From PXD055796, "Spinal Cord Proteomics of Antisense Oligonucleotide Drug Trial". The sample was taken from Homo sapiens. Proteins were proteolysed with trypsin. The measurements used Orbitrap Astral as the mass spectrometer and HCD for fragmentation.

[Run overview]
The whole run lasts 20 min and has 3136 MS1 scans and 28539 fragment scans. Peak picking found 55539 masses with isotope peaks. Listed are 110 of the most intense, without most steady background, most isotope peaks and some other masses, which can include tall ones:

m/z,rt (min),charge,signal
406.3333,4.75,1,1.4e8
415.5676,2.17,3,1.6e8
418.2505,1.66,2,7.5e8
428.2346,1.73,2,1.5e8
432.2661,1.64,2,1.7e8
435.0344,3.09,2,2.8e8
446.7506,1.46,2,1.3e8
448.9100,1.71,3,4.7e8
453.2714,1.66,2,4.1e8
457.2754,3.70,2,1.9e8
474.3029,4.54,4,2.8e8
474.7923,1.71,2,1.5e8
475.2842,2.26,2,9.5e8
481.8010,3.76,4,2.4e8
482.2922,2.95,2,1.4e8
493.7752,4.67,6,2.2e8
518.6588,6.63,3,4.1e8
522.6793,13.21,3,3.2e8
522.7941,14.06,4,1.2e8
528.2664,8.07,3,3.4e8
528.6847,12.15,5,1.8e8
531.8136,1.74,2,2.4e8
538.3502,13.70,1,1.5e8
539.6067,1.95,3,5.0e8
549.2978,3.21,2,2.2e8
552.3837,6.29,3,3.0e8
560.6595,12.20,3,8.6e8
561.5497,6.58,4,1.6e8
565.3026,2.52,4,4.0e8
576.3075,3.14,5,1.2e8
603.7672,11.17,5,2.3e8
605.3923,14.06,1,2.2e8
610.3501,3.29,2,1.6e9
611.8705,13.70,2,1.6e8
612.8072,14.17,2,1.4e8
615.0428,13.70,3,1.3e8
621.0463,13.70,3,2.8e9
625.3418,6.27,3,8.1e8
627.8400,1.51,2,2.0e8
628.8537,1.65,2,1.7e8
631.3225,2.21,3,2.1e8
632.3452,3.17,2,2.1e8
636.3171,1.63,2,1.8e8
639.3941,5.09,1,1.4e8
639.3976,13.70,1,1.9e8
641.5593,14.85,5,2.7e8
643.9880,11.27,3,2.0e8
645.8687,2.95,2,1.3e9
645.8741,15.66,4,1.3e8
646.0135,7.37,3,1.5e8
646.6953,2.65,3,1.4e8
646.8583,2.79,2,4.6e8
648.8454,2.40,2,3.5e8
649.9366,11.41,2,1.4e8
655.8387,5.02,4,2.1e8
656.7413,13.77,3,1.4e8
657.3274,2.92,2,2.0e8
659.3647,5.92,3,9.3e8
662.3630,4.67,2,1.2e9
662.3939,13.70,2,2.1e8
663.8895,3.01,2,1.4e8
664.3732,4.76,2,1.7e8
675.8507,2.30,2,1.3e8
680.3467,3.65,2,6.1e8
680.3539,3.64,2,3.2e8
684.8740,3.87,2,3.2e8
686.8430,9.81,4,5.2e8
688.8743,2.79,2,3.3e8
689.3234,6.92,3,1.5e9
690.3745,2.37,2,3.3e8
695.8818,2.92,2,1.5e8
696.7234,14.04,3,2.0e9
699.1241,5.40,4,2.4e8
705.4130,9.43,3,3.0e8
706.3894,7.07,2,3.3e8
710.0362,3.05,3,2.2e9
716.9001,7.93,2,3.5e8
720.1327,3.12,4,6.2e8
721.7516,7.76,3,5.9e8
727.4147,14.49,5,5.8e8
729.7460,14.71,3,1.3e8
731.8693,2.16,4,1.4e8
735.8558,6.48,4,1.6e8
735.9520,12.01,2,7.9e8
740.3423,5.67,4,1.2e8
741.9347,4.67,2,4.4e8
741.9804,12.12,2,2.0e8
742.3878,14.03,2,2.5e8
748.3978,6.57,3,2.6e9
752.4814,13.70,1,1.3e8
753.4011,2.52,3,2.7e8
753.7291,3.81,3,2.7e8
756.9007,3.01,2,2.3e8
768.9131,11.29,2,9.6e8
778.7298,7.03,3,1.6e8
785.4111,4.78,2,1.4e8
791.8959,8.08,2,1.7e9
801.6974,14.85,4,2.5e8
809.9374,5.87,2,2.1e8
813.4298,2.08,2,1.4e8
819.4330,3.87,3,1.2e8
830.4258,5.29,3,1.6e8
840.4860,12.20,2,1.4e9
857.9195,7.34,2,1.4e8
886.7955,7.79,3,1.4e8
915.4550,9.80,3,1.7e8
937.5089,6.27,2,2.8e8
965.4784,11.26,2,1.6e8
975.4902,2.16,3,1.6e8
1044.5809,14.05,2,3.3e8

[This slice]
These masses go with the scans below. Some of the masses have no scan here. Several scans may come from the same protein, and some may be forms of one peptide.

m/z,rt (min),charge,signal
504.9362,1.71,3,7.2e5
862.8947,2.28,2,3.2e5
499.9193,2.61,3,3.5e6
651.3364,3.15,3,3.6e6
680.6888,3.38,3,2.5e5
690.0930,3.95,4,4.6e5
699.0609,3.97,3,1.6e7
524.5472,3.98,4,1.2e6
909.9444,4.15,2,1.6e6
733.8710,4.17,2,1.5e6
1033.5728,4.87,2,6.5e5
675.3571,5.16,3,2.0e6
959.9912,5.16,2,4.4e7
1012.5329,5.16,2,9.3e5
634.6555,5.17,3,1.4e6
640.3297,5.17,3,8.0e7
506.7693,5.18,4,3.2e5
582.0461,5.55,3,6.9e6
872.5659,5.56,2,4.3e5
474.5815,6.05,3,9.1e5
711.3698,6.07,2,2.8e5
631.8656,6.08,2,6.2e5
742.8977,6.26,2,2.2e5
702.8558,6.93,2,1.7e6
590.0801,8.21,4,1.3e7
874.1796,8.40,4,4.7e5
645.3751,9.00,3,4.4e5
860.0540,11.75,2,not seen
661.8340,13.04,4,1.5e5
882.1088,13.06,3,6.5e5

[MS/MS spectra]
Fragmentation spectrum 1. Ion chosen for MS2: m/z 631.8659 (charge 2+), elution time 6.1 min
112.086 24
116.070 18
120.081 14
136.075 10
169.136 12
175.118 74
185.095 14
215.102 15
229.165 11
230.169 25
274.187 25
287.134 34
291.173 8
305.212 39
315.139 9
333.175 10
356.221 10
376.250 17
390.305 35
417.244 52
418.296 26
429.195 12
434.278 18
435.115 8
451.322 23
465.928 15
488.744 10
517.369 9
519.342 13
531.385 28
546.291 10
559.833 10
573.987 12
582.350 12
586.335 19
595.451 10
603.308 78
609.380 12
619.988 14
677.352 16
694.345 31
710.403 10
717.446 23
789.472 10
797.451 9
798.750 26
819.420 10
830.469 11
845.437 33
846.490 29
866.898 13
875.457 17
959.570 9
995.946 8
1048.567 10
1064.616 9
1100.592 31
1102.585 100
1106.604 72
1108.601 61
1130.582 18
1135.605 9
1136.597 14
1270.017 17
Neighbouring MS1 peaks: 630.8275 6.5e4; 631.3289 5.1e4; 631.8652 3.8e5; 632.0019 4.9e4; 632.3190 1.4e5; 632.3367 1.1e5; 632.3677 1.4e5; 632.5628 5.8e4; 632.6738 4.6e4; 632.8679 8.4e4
Interpreted peaks: {"y1 +R": 175.12, "y3 +LE": 417.24, "y4 +E": 546.29, "y5 +G": 603.31, "y7 +LE": 845.44, "b1 +[TMTpro]-I": 418.30, "b2 +L": 531.39, "b4 +EG": 717.45, "b5 +E": 846.49, "b6 +L": 959.57, "y2-NH3": 287.13, "a1": 390.31, "int LEGE": 429.20, "immonium R-NH3": 112.09, "cleaved tag": 305.21}
Top hit: [TMTpro]-ILEGELER
Estimated confidence: very strong, 99%

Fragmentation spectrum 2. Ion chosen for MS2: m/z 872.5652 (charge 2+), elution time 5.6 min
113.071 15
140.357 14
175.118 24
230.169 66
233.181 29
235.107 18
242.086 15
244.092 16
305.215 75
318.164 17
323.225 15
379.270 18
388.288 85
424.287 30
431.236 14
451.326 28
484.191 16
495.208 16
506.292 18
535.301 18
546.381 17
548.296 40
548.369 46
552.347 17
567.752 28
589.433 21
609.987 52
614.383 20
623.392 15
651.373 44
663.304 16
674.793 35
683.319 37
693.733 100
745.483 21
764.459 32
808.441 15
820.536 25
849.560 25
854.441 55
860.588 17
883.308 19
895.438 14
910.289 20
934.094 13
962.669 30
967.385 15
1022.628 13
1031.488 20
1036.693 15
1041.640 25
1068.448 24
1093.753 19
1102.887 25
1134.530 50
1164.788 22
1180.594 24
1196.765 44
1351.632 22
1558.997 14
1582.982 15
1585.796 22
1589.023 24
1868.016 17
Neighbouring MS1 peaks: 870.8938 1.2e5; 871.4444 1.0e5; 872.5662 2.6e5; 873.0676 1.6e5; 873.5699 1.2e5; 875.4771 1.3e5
Interpreted peaks: {"y2 +PK[TMTpro]": 548.37, "y4 +LK[TMTpro]": 1093.75, "y5 +A": 1164.79, "b3 +[TMTpro]-FQA": 651.37, "b4 +L": 764.46, "b5 +K[TMTpro]": 1196.77, "a1": 424.29, "a2": 552.35, "cleaved tag": 305.22}
Top hit: [TMTpro]-FQALK[TMTpro]PK[TMTpro]
Estimated confidence: very strong, 99%

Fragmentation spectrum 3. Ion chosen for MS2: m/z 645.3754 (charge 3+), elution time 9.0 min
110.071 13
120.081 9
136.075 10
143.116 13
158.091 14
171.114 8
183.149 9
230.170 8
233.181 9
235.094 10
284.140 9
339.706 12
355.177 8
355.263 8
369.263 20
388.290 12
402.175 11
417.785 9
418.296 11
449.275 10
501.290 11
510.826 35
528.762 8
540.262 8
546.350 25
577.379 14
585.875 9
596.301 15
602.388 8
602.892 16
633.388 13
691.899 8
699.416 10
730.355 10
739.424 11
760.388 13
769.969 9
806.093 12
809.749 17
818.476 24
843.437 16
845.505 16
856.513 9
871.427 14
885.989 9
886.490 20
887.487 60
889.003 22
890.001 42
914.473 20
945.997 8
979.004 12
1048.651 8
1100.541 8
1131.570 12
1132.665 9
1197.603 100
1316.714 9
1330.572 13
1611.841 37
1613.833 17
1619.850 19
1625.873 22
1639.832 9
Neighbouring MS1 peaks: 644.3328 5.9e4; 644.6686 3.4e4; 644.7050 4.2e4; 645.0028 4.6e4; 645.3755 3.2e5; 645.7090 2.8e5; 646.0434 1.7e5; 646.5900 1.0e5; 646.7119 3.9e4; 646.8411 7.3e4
Interpreted peaks: {"y6": 730.36, "y7 +L": 843.44, "y8 +A": 914.47, "y9 +W": 1100.54, "y10 +P": 1197.60, "b1^2 +[TMTpro]-K[TMTpro]": 369.26, "b2^2 +P": 417.79, "b3^2 +W": 510.83, "b4^2 +A": 546.35, "b5^2 +L": 602.89, "y1-NH3": 158.09, "int PWA": 355.18, "immonium F": 120.08, "immonium Y": 136.08}
Top hit: [TMTpro]-K[TMTpro]PWALTFSYGR
Estimated confidence: very strong, 98%

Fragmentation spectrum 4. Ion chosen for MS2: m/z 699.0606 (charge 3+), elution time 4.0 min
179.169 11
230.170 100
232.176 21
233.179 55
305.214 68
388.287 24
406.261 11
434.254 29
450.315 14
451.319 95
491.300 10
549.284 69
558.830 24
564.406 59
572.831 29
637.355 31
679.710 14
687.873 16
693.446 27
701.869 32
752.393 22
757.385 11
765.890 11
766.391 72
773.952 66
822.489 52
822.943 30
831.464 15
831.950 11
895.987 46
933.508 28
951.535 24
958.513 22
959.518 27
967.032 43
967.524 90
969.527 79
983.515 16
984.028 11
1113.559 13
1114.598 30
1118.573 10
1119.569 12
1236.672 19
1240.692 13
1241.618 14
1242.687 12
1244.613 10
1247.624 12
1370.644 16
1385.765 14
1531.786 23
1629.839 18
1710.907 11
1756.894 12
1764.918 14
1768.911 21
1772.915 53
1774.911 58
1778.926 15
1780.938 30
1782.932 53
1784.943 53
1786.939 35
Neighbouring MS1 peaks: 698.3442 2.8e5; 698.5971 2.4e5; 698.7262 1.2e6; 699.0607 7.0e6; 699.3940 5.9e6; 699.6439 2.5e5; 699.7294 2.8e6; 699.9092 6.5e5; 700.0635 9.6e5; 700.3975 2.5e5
Interpreted peaks: {"y1 +K[TMTpro]": 451.32, "y2 +I": 564.41, "y3 +E": 693.45, "y4 +E": 822.49, "y5 +E": 951.54, "y6 +Y": 1114.60, "y7^2 +K[TMTpro]": 773.95, "y8^2 +D": 831.46, "b1 +[TMTpro]-E": 434.25, "b2 +D": 549.28, "b3^2 +K[TMTpro]": 491.30, "b4^2 +Y": 572.83, "b5^2 +E": 637.36, "b6^2 +E": 701.87, "b7 +E": 1531.79, "b7^2": 766.39, "b8^2 +I": 822.94, "y5-H2O": 933.51, "b7-H2O^2": 757.39, "a1": 406.26, "cleaved tag": 305.21}
Top hit: [TMTpro]-EDK[TMTpro]YEEEIK[TMTpro]
Estimated confidence: very strong, 99%

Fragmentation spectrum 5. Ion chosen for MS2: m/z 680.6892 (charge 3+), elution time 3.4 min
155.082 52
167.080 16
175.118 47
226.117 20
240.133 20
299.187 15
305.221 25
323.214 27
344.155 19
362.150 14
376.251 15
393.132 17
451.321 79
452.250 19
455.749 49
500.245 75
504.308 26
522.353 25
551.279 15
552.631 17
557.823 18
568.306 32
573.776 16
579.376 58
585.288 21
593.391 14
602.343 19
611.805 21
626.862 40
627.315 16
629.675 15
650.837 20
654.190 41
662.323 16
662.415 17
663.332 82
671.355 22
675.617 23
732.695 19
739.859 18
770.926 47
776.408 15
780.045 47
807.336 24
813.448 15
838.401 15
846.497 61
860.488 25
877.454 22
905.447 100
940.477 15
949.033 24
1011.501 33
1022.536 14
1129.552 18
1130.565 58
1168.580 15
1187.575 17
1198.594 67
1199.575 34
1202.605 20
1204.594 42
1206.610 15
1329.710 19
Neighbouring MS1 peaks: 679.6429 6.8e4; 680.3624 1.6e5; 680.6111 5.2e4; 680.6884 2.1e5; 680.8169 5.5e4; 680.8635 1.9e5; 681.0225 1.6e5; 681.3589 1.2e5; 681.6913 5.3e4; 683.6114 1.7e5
Interpreted peaks: {"y1 +K[TMTpro]": 451.32, "y2 +A": 522.35, "y3 +G": 579.38, "y5 +SM[Oxidation]": 813.45, "y6^2 +P": 455.75, "y9^2 +PGA": 568.31, "b3 +[TMTpro]-DQD": 663.33, "b4 +L": 776.41, "b5 +E": 905.45, "b8 +PGA": 1130.57, "y4-CH4SO": 662.42, "y6-CH4SO": 846.50, "a5": 877.45, "int PGA": 226.12}
Top hit: [TMTpro]-DQDLEPGAPSM[Oxidation]GAK[TMTpro]
Estimated confidence: very strong, 99%

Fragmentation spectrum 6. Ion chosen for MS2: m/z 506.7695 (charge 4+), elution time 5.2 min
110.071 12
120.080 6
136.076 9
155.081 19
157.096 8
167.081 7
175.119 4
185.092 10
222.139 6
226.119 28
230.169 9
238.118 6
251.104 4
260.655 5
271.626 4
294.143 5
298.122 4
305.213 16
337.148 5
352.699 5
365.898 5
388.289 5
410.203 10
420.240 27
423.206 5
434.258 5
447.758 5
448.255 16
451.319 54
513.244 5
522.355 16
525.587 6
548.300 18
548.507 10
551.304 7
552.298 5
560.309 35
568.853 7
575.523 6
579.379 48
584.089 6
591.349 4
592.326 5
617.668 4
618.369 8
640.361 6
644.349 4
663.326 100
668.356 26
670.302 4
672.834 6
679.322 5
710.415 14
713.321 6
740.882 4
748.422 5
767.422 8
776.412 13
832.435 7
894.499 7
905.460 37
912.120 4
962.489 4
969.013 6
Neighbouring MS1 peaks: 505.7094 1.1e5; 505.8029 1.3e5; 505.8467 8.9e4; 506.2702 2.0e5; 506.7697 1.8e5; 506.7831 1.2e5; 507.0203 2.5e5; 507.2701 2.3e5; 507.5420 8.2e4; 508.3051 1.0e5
Relative to scan 5, this peptide measures about 16.00 Da lighter. Recurring here: that scan's b3, b4, b5, y1, y2 and y3. Shifted by that mass, divided by the ion's charge: scan 5's y6^2 to 447.76, y9^2 to 560.31.
Interpreted peaks: {"y1 +K[TMTpro]": 451.32, "y2 +A": 522.36, "y3 +G": 579.38, "y4 +M": 710.42, "y6 +PS": 894.50, "y6^2": 447.76, "y9^2 +PGA": 560.31, "b1 +[TMTpro]-D": 420.24, "b2 +Q": 548.30, "b3 +D": 663.33, "b4 +L": 776.41, "b5 +E": 905.46, "y9-H2O^2": 551.30, "int PG": 155.08, "int PS-CO": 157.10, "int PS-H2O": 167.08, "int PS": 185.09, "int PGA": 226.12, "int PGAPS": 410.20, "cleaved tag": 305.21}
Top hit: [TMTpro]-DQDLEPGAPSMGAK[TMTpro]
Estimated confidence: very strong, 99%

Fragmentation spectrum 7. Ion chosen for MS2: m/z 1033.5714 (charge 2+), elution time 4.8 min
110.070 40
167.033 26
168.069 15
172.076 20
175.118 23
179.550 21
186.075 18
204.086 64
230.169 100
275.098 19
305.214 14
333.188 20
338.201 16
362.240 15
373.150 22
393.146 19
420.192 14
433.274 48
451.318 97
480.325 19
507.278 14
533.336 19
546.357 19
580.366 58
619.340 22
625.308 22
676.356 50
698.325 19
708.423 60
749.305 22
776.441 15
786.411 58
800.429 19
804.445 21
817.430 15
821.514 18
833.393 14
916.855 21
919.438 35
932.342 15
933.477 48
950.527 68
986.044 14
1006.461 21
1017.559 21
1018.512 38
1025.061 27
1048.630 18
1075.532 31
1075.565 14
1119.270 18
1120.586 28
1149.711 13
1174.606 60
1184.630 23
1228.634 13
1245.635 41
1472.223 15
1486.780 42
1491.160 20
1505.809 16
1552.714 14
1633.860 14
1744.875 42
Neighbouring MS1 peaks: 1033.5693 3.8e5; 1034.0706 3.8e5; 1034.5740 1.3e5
Interpreted peaks: {"y1 +K[TMTpro]": 451.32, "y2 +E": 580.37, "y3 +Q": 708.42, "y4 +I": 821.51, "y7 +GVA": 1048.63, "y12": 1633.86, "y12^2": 817.43, "b1 +[TMTpro]-Q": 433.27, "b3 +NE": 676.36, "b5 +NE": 919.44, "b6 +V": 1018.51, "b7 +G": 1075.53, "b8 +V": 1174.61, "b9 +A": 1245.64, "b11 +IQ": 1486.78, "b9-NH3": 1228.63, "precursor-NH3^2": 1025.06, "cleaved tag": 305.21}
Top hit: [TMTpro]-QNENEVGVAIQEK[TMTpro]
Estimated confidence: very strong, 99%

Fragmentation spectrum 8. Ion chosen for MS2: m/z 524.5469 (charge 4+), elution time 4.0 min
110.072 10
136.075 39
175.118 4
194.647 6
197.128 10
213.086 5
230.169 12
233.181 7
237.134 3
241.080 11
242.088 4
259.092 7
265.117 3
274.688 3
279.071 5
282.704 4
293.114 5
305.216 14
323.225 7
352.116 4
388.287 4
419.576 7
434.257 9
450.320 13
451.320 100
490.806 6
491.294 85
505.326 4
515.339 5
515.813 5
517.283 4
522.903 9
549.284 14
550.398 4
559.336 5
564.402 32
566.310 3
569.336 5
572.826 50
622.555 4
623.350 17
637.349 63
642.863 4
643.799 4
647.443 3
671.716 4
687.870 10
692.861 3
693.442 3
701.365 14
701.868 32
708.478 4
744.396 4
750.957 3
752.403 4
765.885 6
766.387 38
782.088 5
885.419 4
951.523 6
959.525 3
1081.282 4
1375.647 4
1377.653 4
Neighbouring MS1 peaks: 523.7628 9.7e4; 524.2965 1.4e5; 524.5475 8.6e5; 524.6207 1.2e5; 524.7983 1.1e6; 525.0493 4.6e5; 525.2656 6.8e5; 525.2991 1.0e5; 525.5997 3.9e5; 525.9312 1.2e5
Same neutral mass as scan 4, at another charge and at about the same time. Recurring here: that scan's b4^2, b5^2, b6^2, b7^2, y1, y2, y3 and y5.
Interpreted peaks: {"y1 +K[TMTpro]": 451.32, "y2 +I": 564.40, "y2^2": 282.70, "y3 +E": 693.44, "y5 +EE": 951.52, "b1 +[TMTpro]-E": 434.26, "b2 +D": 549.28, "b3^2 +K[TMTpro]": 491.29, "b4^2 +Y": 572.83, "b5^2 +E": 637.35, "b6^2 +E": 701.87, "b7^2 +E": 766.39, "b6-H2O^2": 692.86, "int EE-H2O": 241.08, "int EE": 259.09, "int YE-CO": 265.12, "int YE": 293.11, "immonium Y": 136.08, "cleaved tag": 305.22}
Top hit: [TMTpro]-EDK[TMTpro]YEEEIK[TMTpro]
Estimated confidence: very strong, 99%

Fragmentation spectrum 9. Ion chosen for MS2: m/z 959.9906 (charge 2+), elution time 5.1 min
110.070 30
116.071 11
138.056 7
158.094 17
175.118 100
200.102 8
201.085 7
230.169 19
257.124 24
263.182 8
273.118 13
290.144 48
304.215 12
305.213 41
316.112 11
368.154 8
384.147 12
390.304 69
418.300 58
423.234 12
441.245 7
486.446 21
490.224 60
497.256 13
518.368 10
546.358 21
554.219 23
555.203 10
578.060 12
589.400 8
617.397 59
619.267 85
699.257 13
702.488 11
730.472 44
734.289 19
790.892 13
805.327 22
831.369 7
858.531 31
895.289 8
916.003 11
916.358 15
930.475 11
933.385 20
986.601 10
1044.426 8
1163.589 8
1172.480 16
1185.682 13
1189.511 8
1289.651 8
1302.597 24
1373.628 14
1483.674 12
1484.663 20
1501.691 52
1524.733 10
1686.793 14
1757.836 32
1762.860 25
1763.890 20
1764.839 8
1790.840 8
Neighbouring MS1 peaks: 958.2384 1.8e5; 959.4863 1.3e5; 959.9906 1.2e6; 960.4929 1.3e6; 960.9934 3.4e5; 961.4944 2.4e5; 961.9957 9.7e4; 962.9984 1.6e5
Interpreted peaks: {"y1 +R": 175.12, "y2 +D": 290.14, "y4 +AE": 490.22, "y5 +E": 619.27, "y6 +D": 734.29, "y7 +A": 805.33, "y8 +Q": 933.39, "y10 +QQ": 1189.51, "y11 +L": 1302.60, "y12 +A": 1373.63, "y13 +Q": 1501.69, "b1 +[TMTpro]-I": 418.30, "b2 +Q": 546.36, "b3 +A": 617.40, "b4 +L": 730.47, "b5 +Q": 858.53, "b6 +Q": 986.60, "b8 +QA": 1185.68, "y1-NH3": 158.09, "y2-NH3": 273.12, "y8-NH3": 916.36, "y9-NH3": 1044.43, "y10-NH3": 1172.48, "y13-H2O": 1483.67, "y13-NH3": 1484.66, "a1": 390.30, "a2": 518.37, "a3": 589.40, "int QA": 200.10, "int EA": 201.09, "int QQ": 257.12, "int ADE": 316.11, "int QALQ": 441.25, "cleaved tag": 305.21}
Top hit: [TMTpro]-IQALQQQADEAEDR
Estimated confidence: very strong, 99%

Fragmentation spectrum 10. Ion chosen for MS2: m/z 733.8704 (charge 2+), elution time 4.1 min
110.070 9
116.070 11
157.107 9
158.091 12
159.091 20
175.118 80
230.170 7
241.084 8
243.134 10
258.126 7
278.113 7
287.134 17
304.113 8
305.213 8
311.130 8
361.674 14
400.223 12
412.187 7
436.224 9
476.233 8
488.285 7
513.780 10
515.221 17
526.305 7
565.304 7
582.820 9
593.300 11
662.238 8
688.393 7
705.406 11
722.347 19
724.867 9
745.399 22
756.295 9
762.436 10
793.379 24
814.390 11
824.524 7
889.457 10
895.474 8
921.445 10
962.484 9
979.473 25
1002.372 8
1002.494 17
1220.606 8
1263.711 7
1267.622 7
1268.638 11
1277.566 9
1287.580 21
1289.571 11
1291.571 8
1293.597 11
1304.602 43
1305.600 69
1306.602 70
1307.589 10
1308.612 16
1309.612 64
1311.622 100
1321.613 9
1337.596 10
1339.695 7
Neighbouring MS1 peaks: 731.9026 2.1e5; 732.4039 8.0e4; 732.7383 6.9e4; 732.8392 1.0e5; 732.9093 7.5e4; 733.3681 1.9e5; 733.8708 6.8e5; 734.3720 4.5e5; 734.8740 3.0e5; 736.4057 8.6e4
Interpreted peaks: {"y1 +R": 175.12, "y4 +ALE": 488.29, "y6 +AW": 745.40, "y8 +QE": 1002.49, "b2 +[TMTpro]-C[Carbamidomethyl]Q": 593.30, "b3 +E": 722.35, "b4 +A": 793.38, "b5 +W": 979.47, "y1-H2O": 157.11, "y1-NH3": 158.09, "y2-NH3": 287.13, "y3-NH3": 400.22, "a2": 565.30, "precursor-H2O^2": 724.87, "int QEAW": 515.22, "immonium W": 159.09, "cleaved tag": 305.21}
Top hit: [TMTpro]-C[Carbamidomethyl]QEAWALER
Estimated confidence: very strong, 99%

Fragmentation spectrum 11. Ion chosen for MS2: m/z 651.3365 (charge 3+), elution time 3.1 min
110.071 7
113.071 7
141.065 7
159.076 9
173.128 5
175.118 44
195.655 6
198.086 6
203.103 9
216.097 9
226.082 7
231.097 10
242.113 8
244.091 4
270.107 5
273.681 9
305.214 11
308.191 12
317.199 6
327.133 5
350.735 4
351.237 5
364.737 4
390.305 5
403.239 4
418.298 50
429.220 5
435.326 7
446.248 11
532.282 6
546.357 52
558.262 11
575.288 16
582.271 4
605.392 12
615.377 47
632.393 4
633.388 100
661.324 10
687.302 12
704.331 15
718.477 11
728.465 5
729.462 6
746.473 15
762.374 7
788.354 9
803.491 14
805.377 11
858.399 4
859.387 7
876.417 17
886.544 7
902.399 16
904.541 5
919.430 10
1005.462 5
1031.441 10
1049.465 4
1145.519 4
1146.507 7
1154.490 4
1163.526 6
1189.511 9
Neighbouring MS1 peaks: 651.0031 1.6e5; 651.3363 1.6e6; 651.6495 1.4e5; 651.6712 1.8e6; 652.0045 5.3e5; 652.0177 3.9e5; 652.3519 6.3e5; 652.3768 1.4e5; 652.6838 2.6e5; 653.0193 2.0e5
Interpreted peaks: {"y1 +R": 175.12, "y3 +NR[Deamidated]": 446.25, "y4 +E": 575.29, "y5 +E": 704.33, "y6 +T": 805.38, "y7 +N": 919.43, "b1 +[TMTpro]-L": 418.30, "b2 +Q": 546.36, "b3 +S": 633.39, "b4 +I": 746.47, "b5 +G": 803.49, "b6 +T": 904.54, "y3-NH3": 429.22, "y4-NH3": 558.26, "y5-NH3": 687.30, "y6-NH3": 788.35, "y7-NH3": 902.40, "y8-NH3": 1031.44, "y10-NH3": 1189.51, "b3-H2O": 615.38, "b4-H2O": 728.47, "a1": 390.31, "a3": 605.39, "a4": 718.48, "int GT-H2O": 141.07, "int GT": 159.08, "int QS-H2O": 198.09, "int TE-CO": 203.10, "int QS": 216.10, "int EN-H2O": 226.08, "int TE": 231.10, "int EN": 244.09, "cleaved tag": 305.21}
Top hit: [TMTpro]-LQSIGTENTEENR[Deamidated]R
Estimated confidence: moderate, 80%
Runners-up: [TMTpro]-LQSIGTENTEENRR[Deamidated] - very weak, 10%

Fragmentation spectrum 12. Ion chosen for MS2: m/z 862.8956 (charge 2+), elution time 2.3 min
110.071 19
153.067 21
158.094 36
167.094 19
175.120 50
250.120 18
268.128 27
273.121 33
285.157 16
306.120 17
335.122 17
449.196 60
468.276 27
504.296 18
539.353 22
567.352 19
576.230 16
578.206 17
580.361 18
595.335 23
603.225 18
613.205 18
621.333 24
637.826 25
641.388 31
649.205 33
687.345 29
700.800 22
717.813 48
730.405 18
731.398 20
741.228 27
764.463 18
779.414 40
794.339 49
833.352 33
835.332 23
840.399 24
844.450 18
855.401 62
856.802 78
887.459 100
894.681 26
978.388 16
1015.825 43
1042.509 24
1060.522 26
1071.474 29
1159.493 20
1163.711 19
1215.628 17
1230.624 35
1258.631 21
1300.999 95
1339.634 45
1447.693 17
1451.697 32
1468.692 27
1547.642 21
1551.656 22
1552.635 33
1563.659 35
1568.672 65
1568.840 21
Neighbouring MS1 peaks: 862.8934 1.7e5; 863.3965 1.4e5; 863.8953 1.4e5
Interpreted peaks: {"y1 +R": 175.12, "y3 +NC[Carbamidomethyl]": 449.20, "b1 +[TMTpro]-Y": 468.28, "b2 +V": 567.35, "b3 +Y": 730.41, "b4 +N": 844.45, "b6 +TD": 1060.52, "y1-NH3": 158.09, "b6-H2O": 1042.51, "a2": 539.35}
Top hit: [TMTpro]-YVYNTDTDNC[Carbamidomethyl]R
Estimated confidence: very strong, 99%

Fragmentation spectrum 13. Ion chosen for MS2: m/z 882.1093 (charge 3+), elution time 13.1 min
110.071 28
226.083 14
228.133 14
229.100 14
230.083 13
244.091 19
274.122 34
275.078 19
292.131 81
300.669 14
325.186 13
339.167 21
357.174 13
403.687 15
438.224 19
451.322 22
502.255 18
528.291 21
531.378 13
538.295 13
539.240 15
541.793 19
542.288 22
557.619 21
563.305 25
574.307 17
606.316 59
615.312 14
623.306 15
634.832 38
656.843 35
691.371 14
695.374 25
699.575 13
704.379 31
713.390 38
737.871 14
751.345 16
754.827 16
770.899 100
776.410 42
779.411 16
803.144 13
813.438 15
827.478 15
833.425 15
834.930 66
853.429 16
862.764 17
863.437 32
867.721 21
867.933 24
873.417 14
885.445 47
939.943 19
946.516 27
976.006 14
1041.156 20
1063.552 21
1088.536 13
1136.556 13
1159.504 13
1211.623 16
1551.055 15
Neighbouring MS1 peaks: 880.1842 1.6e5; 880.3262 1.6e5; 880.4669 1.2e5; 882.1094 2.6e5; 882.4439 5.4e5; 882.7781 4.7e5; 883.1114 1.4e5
Interpreted peaks: {"y2 +C[Carbamidomethyl]I": 292.13, "b2 +[TMTpro]-EE": 563.31, "b4 +NV": 776.41, "b5 +G": 833.43, "b6 +L": 946.52, "b7^2 +H": 542.29, "b8 +Q": 1211.62, "b8^2": 606.32, "b9^2 +T": 656.84, "b10^2 +L": 713.39, "b11^2 +D": 770.90, "b12^2 +Q": 834.93, "b13^2 +T": 885.45, "b16^2 +LNE": 1063.55, "y2-H2O": 274.12, "b10-H2O^2": 704.38, "int EN-H2O": 226.08, "int LN": 228.13, "int EN": 244.09, "int NC[Carbamidomethyl]": 275.08, "int LDQ": 357.17, "immonium H": 110.07}
Top hit: [TMTpro]-EENVGLHQTLDQTLNELNC[Carbamidomethyl]I
Estimated confidence: very strong, 99%

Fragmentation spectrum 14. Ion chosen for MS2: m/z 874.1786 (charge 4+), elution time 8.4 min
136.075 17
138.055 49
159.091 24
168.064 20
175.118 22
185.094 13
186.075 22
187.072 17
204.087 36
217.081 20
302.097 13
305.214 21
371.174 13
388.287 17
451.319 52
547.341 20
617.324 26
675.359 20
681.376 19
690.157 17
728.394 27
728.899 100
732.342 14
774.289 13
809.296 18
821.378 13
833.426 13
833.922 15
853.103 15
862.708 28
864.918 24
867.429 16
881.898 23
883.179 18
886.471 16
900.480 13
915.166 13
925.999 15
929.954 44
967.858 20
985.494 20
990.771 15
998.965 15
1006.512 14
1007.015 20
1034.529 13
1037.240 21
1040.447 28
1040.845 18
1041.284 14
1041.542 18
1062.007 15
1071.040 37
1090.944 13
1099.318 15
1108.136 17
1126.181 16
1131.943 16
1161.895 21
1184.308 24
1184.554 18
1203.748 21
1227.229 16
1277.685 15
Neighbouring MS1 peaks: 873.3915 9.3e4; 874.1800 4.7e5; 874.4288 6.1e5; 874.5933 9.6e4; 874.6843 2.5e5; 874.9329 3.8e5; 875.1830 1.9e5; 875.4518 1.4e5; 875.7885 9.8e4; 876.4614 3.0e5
Interpreted peaks: {"y1 +K[TMTpro]": 451.32, "y3 +DD": 681.38, "y5 +GE": 867.43, "y17^3": 853.10, "b4": 675.36, "b8^2": 728.90, "b13^2": 1007.02, "b14^2 +Q": 1071.04, "y10-H2O^2": 732.34, "int GED": 302.10, "int PSW": 371.17, "immonium W": 159.09, "cleaved tag": 305.21}
Top hit: [TMTpro]-PTGDFDSK[TMTpro]PSWADQVEEEGEDDK[TMTpro]
Estimated confidence: strong, 90%

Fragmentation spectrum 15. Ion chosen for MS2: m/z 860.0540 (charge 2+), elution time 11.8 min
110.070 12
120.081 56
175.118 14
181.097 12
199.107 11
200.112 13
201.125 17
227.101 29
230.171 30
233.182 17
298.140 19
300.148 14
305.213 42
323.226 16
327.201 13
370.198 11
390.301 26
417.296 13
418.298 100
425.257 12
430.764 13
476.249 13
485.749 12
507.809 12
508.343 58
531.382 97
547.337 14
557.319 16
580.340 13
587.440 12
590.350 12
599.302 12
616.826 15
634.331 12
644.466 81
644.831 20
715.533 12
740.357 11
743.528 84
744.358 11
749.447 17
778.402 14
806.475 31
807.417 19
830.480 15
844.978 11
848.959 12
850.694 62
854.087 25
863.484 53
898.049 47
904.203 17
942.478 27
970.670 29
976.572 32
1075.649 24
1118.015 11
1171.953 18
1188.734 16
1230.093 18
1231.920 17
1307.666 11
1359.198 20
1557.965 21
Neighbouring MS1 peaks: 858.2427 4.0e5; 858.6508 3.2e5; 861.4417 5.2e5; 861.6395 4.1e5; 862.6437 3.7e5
Interpreted peaks: {"y2 +GK[TMTpro]": 508.34, "y5 +PGS": 749.45, "y6 +G": 806.48, "y7 +G": 863.48, "y8 +I": 976.57, "y9 +V": 1075.65, "y10 +L": 1188.73, "b1 +[TMTpro]-I": 418.30, "b2 +I": 531.38, "b3 +L": 644.47, "b4 +V": 743.53, "b7 +IGG": 970.67, "a1": 390.30, "int VIGG": 327.20, "cleaved tag": 305.21}
Top hit: [TMTpro]-IILVIGGPGSGK[TMTpro]
Estimated confidence: very strong, 99%

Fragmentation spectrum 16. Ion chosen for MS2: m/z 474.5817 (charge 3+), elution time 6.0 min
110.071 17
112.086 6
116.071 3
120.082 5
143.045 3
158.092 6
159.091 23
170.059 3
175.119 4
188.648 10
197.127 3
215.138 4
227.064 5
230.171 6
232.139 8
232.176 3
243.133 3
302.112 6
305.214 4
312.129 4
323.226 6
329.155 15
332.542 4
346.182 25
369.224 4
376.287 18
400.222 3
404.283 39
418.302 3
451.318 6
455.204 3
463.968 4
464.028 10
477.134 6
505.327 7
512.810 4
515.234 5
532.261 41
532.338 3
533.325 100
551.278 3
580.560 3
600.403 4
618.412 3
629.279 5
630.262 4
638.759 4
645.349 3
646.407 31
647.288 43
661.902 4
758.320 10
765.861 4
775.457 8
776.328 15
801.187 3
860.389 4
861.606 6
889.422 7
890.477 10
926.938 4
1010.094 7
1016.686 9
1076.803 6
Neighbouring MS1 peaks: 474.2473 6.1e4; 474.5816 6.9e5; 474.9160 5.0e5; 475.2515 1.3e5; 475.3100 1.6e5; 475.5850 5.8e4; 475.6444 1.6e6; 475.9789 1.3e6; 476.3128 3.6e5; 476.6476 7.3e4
Interpreted peaks: {"y1 +R": 175.12, "y2 +G": 232.14, "y3 +N": 346.18, "y4 +W": 532.26, "y5 +D": 647.29, "y6 +E": 776.33, "y7 +L": 889.42, "b1 +[TMTpro]-V": 404.28, "b2 +E": 533.33, "b3 +L": 646.41, "b4 +E": 775.46, "b5 +D": 890.48, "y1-NH3": 158.09, "y3-NH3": 329.16, "y4-NH3": 515.23, "y5-H2O": 629.28, "y5-NH3": 630.26, "y6-H2O": 758.32, "a1": 376.29, "a2": 505.33, "a3": 618.41, "int EL-CO": 215.14, "int EL": 243.13, "int DW": 302.11, "immonium R-NH3": 112.09, "immonium W": 159.09, "cleaved tag": 305.21}
Top hit: [TMTpro]-VELEDWNGR
Estimated confidence: very strong, 99%

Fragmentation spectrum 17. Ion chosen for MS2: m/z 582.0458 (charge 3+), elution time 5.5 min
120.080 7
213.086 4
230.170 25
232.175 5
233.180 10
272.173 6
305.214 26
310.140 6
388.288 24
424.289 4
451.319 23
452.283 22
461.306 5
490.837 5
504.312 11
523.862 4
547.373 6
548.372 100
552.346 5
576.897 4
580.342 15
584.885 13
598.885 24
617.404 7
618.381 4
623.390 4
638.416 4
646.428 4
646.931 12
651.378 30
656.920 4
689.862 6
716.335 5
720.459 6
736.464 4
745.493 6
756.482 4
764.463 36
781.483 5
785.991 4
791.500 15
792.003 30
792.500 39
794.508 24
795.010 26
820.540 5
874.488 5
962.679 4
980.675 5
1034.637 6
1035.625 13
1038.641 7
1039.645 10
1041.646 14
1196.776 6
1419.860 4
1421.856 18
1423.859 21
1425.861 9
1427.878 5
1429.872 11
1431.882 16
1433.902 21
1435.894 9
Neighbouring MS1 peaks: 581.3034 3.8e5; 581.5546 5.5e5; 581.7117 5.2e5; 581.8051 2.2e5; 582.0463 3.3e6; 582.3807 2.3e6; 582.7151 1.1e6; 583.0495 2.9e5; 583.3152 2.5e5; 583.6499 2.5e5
The same neutral mass as scan 2, in a different charge state and at about the same time. Shared peaks include that scan's b3, b4 and y2.
Interpreted peaks: {"y1 +K[TMTpro]": 451.32, "y2 +P": 548.37, "y3 +K[TMTpro]": 980.68, "y3^2": 490.84, "y6^2 +QAL": 646.93, "b1 +[TMTpro]-F": 452.28, "b2 +Q": 580.34, "b3 +A": 651.38, "b4 +L": 764.46, "b5^2 +K[TMTpro]": 598.89, "a1": 424.29, "a2": 552.35, "a4": 736.46, "int QALK[TMTpro]": 745.49, "immonium F": 120.08, "cleaved tag": 305.21}
Top hit: [TMTpro]-FQALK[TMTpro]PK[TMTpro]
Estimated confidence: very strong, 99%

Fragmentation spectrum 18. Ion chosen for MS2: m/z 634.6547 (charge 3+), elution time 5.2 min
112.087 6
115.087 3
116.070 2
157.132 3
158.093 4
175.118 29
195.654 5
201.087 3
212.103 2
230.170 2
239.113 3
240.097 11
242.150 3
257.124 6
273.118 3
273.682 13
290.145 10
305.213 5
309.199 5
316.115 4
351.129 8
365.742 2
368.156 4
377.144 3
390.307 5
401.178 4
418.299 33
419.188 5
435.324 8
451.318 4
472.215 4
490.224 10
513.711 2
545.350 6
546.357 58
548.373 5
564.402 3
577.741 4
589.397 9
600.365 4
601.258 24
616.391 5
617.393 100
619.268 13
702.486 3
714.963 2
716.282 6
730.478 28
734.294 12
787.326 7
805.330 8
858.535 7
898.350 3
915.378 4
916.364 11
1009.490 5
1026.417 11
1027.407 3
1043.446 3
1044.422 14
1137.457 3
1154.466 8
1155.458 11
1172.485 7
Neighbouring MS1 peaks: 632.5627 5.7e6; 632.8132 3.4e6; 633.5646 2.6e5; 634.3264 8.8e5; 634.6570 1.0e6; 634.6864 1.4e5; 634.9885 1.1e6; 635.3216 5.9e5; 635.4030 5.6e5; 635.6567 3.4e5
Interpreted peaks: {"y1 +R": 175.12, "y2 +D": 290.15, "y3 +E": 419.19, "y4 +A": 490.22, "y5 +E": 619.27, "y6 +D": 734.29, "y7 +A": 805.33, "y8 +Q[Ammonia-loss]": 916.36, "y9 +Q": 1044.42, "y10 +Q": 1172.49, "b1 +[TMTpro]-I": 418.30, "b2 +Q": 546.36, "b3 +A": 617.39, "b4 +L": 730.48, "b5 +Q": 858.54, "y1-NH3": 158.09, "y2-NH3": 273.12, "y3-H2O": 401.18, "y4-H2O": 472.22, "y5-H2O": 601.26, "y6-H2O": 716.28, "y7-H2O": 787.33, "y8-H2O": 898.35, "y9-H2O": 1026.42, "y9-H2O^2": 513.71, "y10-H2O": 1154.47, "y10-NH3": 1155.46, "y10-H2O^2": 577.74, "b3-NH3": 600.37, "a1": 390.31, "a3": 589.40, "a4": 702.49, "int EA": 201.09, "int QQ[Ammonia-loss]-CO": 212.10, "int QQ[Ammonia-loss]": 240.10, "int LQ": 242.15, "int QQ": 257.12, "int ADE": 316.12, "int QQQ[Ammonia-loss]": 368.16, "immonium R-NH3": 112.09, "cleaved tag": 305.21}
Top hit: [TMTpro]-IQALQQQ[Ammonia-loss]ADEAEDR
Estimated confidence: weak, 45%
Runners-up: [TMTpro]-IQALQQ[Ammonia-loss]QADEAEDR - very weak, 30%; anything else - very weak, 25%

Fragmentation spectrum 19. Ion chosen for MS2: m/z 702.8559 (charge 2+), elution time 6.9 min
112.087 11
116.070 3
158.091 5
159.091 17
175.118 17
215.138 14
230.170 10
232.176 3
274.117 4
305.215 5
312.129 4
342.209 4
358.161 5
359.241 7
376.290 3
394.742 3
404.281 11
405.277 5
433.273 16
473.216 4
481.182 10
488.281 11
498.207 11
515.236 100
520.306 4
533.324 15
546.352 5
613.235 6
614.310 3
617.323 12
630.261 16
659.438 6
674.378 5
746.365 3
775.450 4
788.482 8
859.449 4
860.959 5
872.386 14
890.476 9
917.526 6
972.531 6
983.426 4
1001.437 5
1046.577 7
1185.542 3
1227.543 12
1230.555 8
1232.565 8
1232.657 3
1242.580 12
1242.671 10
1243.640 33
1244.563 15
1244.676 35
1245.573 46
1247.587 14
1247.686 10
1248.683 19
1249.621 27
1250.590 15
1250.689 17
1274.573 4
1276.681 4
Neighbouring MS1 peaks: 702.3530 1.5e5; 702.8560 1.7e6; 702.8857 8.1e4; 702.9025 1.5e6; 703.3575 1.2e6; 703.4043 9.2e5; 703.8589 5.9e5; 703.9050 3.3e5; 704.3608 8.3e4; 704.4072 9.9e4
Compared with scan 16, this peptide measures about 17.03 Da lighter. Shared peaks include scan 16's b1, b2, b4, b5 and y1. Moved by the same mass: that scan's y4 to 515.24, y5 to 630.26, y7 to 872.39.
Interpreted peaks: {"y1 +R": 175.12, "y4 +WN[Ammonia-loss]G": 515.24, "y5 +D": 630.26, "y7 +LE": 872.39, "y8 +E": 1001.44, "b1 +[TMTpro]-V": 404.28, "b2 +E": 533.32, "b4 +LE": 775.45, "b5 +D": 890.48, "y1-NH3": 158.09, "y3-NH3": 312.13, "y4-NH3": 498.21, "y5-NH3": 613.24, "y8-H2O": 983.43, "a1": 376.29, "int LED": 358.16, "immonium R-NH3": 112.09, "immonium W": 159.09, "cleaved tag": 305.22}
Top hit: [TMTpro]-VELEDWN[Ammonia-loss]GR
Estimated confidence: moderate, 70%
Runners-up: anything else - very weak, 30%

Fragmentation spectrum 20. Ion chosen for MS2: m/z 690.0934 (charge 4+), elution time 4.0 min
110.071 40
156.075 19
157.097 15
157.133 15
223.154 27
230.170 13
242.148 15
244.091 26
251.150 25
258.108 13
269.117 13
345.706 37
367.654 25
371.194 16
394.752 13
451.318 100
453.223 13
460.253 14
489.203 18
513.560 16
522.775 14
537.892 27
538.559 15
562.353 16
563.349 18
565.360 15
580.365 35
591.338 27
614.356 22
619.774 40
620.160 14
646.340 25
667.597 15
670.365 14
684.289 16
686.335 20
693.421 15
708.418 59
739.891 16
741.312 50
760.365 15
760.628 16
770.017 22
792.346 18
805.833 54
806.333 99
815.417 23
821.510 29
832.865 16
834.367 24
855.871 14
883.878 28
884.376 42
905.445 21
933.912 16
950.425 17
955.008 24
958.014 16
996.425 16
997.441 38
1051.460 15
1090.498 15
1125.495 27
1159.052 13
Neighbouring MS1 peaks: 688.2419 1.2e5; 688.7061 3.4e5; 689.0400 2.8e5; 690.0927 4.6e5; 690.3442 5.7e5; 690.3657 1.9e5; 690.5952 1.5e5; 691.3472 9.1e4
Compared with scan 7, the neutral mass is about 691.22 Da heavier. Shared peaks include scan 7's y1, y2, y3 and y4.
Interpreted peaks: {"y1 +K[TMTpro]": 451.32, "y2 +E": 580.37, "y3 +Q": 708.42, "y4 +I": 821.51, "b2 +HI": 251.15, "b6^2": 367.65, "b8 +VY": 996.43, "b10^2 +QN": 619.77, "b11^2 +E": 684.29, "b12^2 +N": 741.31, "b13^2 +E": 805.83, "b15^2 +VG": 883.88, "y2-H2O": 562.35, "y3-H2O^2": 345.71, "a2": 223.15, "immonium H": 110.07, "b13^2 M+1": 806.33, "b15^2 M+1": 884.38}
Top hit: HIDC[Carbamidomethyl]AHVYQNENEVGVAIQEK[TMTpro]
Estimated confidence: very strong, 99%

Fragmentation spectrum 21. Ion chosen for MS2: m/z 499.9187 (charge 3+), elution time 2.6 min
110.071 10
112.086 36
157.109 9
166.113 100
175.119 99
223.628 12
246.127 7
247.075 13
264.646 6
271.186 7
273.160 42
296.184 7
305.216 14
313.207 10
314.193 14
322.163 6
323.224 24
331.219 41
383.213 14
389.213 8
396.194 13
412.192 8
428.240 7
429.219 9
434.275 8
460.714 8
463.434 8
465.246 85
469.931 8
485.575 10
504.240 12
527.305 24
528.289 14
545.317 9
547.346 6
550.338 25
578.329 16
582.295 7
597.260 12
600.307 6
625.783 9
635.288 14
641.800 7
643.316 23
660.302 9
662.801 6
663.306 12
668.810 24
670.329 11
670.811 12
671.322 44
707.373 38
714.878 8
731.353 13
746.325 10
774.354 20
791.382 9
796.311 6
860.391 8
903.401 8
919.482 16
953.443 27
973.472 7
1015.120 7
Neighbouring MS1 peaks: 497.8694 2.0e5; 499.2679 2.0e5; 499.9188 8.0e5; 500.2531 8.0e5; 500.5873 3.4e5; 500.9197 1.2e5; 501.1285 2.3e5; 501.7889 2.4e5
Interpreted peaks: {"y1 +R": 175.12, "y2 +R": 331.22, "y2^2": 166.11, "y3^2 +D": 223.63, "y4 +V": 545.32, "y4^2": 273.16, "y6 +MD": 791.38, "y6^2": 396.19, "y7^2 +E": 460.71, "b1 +[TMTpro]-C[Carbamidomethyl]": 465.25, "b2 +L": 578.33, "b3 +E": 707.37, "b5 +MD": 953.44, "y1-H2O": 157.11, "y2-H2O": 313.21, "y2-NH3": 314.19, "y3-H2O": 428.24, "y3-NH3": 429.22, "y4-H2O": 527.31, "y4-NH3": 528.29, "y4-NH3^2": 264.65, "y5-NH3": 643.32, "y5-NH3^2": 322.16, "y6-NH3": 774.35, "y7-NH3": 903.40, "a2": 550.34, "int MD": 247.08, "immonium R-NH3": 112.09, "cleaved tag": 305.22}
Top hit: [TMTpro]-C[Carbamidomethyl]LEMDVDRR
Estimated confidence: very strong, 99%

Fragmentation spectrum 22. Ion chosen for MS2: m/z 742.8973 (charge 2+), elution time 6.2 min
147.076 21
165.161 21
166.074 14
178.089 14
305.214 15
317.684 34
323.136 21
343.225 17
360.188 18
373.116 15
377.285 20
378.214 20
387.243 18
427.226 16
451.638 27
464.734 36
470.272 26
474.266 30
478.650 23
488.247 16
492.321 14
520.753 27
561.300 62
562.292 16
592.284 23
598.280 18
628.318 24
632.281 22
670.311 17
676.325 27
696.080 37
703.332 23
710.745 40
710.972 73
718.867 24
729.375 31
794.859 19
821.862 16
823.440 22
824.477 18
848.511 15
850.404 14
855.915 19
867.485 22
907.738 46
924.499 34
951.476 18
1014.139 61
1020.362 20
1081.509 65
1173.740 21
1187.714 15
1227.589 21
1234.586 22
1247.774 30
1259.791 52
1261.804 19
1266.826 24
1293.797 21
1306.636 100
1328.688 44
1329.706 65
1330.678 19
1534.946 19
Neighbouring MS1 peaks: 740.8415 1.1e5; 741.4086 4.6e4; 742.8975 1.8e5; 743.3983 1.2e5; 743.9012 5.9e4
Interpreted peaks: {"y4": 474.27, "y5 +S": 561.30, "y6 +D": 676.33, "y9 +YIE": 1081.51, "b5": 924.50, "cleaved tag": 305.21}
Top hit: [TMTpro]-VYIEDSLGER
Estimated confidence: strong, 90%

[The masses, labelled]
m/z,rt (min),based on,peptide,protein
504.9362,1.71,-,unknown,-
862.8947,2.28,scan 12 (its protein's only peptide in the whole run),[TMTpro]-YVYNTDTDNC[Carbamidomethyl]R,GORASP2 (rests on one peptide)
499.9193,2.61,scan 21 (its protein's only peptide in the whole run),[TMTpro]-C[Carbamidomethyl]LEMDVDRR,PAK3 (rests on one peptide)
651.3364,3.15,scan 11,[TMTpro]-LQSIGTENTEENR[Deamidated]R (site uncertain),ALDOA
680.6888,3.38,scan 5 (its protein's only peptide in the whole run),[TMTpro]-DQDLEPGAPSM[Oxidation]GAK[TMTpro],EPRS1 (rests on one peptide)
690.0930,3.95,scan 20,HIDC[Carbamidomethyl]AHVYQNENEVGVAIQEK[TMTpro],AKR1B1
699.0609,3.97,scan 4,[TMTpro]-EDK[TMTpro]YEEEIK[TMTpro],TPM4 (or a close relative)
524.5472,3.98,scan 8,[TMTpro]-EDK[TMTpro]YEEEIK[TMTpro],TPM4 (or a close relative)
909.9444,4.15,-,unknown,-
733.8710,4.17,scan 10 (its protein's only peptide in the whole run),[TMTpro]-C[Carbamidomethyl]QEAWALER,RIPOR1 (rests on one peptide)
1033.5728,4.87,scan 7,[TMTpro]-QNENEVGVAIQEK[TMTpro],AKR1B1
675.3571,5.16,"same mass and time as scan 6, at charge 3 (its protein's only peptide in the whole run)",[TMTpro]-DQDLEPGAPSMGAK[TMTpro],EPRS1 (rests on one peptide)
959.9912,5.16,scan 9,[TMTpro]-IQALQQQADEAEDR,TPM4
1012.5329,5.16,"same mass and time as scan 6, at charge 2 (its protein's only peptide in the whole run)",[TMTpro]-DQDLEPGAPSMGAK[TMTpro],EPRS1 (rests on one peptide)
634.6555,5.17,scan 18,[TMTpro]-IQALQQQ[Ammonia-loss]ADEAEDR (only a guess),"TPM4, if the peptide is right"
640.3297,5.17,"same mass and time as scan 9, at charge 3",[TMTpro]-IQALQQQADEAEDR,TPM4
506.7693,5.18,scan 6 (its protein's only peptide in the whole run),[TMTpro]-DQDLEPGAPSMGAK[TMTpro],EPRS1 (rests on one peptide)
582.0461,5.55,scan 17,[TMTpro]-FQALK[TMTpro]PK[TMTpro],EHD1
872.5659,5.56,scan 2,[TMTpro]-FQALK[TMTpro]PK[TMTpro],EHD1
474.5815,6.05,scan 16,[TMTpro]-VELEDWNGR,FGG
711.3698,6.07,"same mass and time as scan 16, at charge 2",[TMTpro]-VELEDWNGR,FGG
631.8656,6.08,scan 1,[TMTpro]-ILEGELER,TPM4 (or a close relative)
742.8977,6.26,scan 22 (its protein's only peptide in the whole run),[TMTpro]-VYIEDSLGER,INTS1 (rests on one peptide)
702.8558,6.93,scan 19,[TMTpro]-VELEDWN[Ammonia-loss]GR (uncertain),"FGG, if the peptide is right"
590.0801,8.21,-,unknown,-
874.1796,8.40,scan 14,[TMTpro]-PTGDFDSK[TMTpro]PSWADQVEEEGEDDK[TMTpro],EIF3G
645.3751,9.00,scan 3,[TMTpro]-K[TMTpro]PWALTFSYGR,ALDOA
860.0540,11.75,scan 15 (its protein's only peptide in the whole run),[TMTpro]-IILVIGGPGSGK[TMTpro],AK5 (rests on one peptide)
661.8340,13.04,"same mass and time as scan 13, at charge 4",[TMTpro]-EENVGLHQTLDQTLNELNC[Carbamidomethyl]I,TPM4
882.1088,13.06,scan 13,[TMTpro]-EENVGLHQTLDQTLNELNC[Carbamidomethyl]I,TPM4

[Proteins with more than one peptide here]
- Scans 1, 4, 8, 9 and 13: 4 peptides of Tropomyosin alpha-4 chain (TPM4, P67936). These scans cover residues 14-27, 135-142, 182-190 and 229-248 of its 248 residues. 2 of the peptides could also come from a close relative. Scan 18 may belong here too.
- Scans 3 and 11: 2 peptides of Fructose-bisphosphate aldolase A (ALDOA, P04075). These scans cover residues 44-57 and 294-304 of its 364 residues.
- Scans 7 and 20: 2 peptides of Aldo-keto reductase family 1 member B1 (AKR1B1, P15121). These scans cover residues 42-62 of its 316 residues.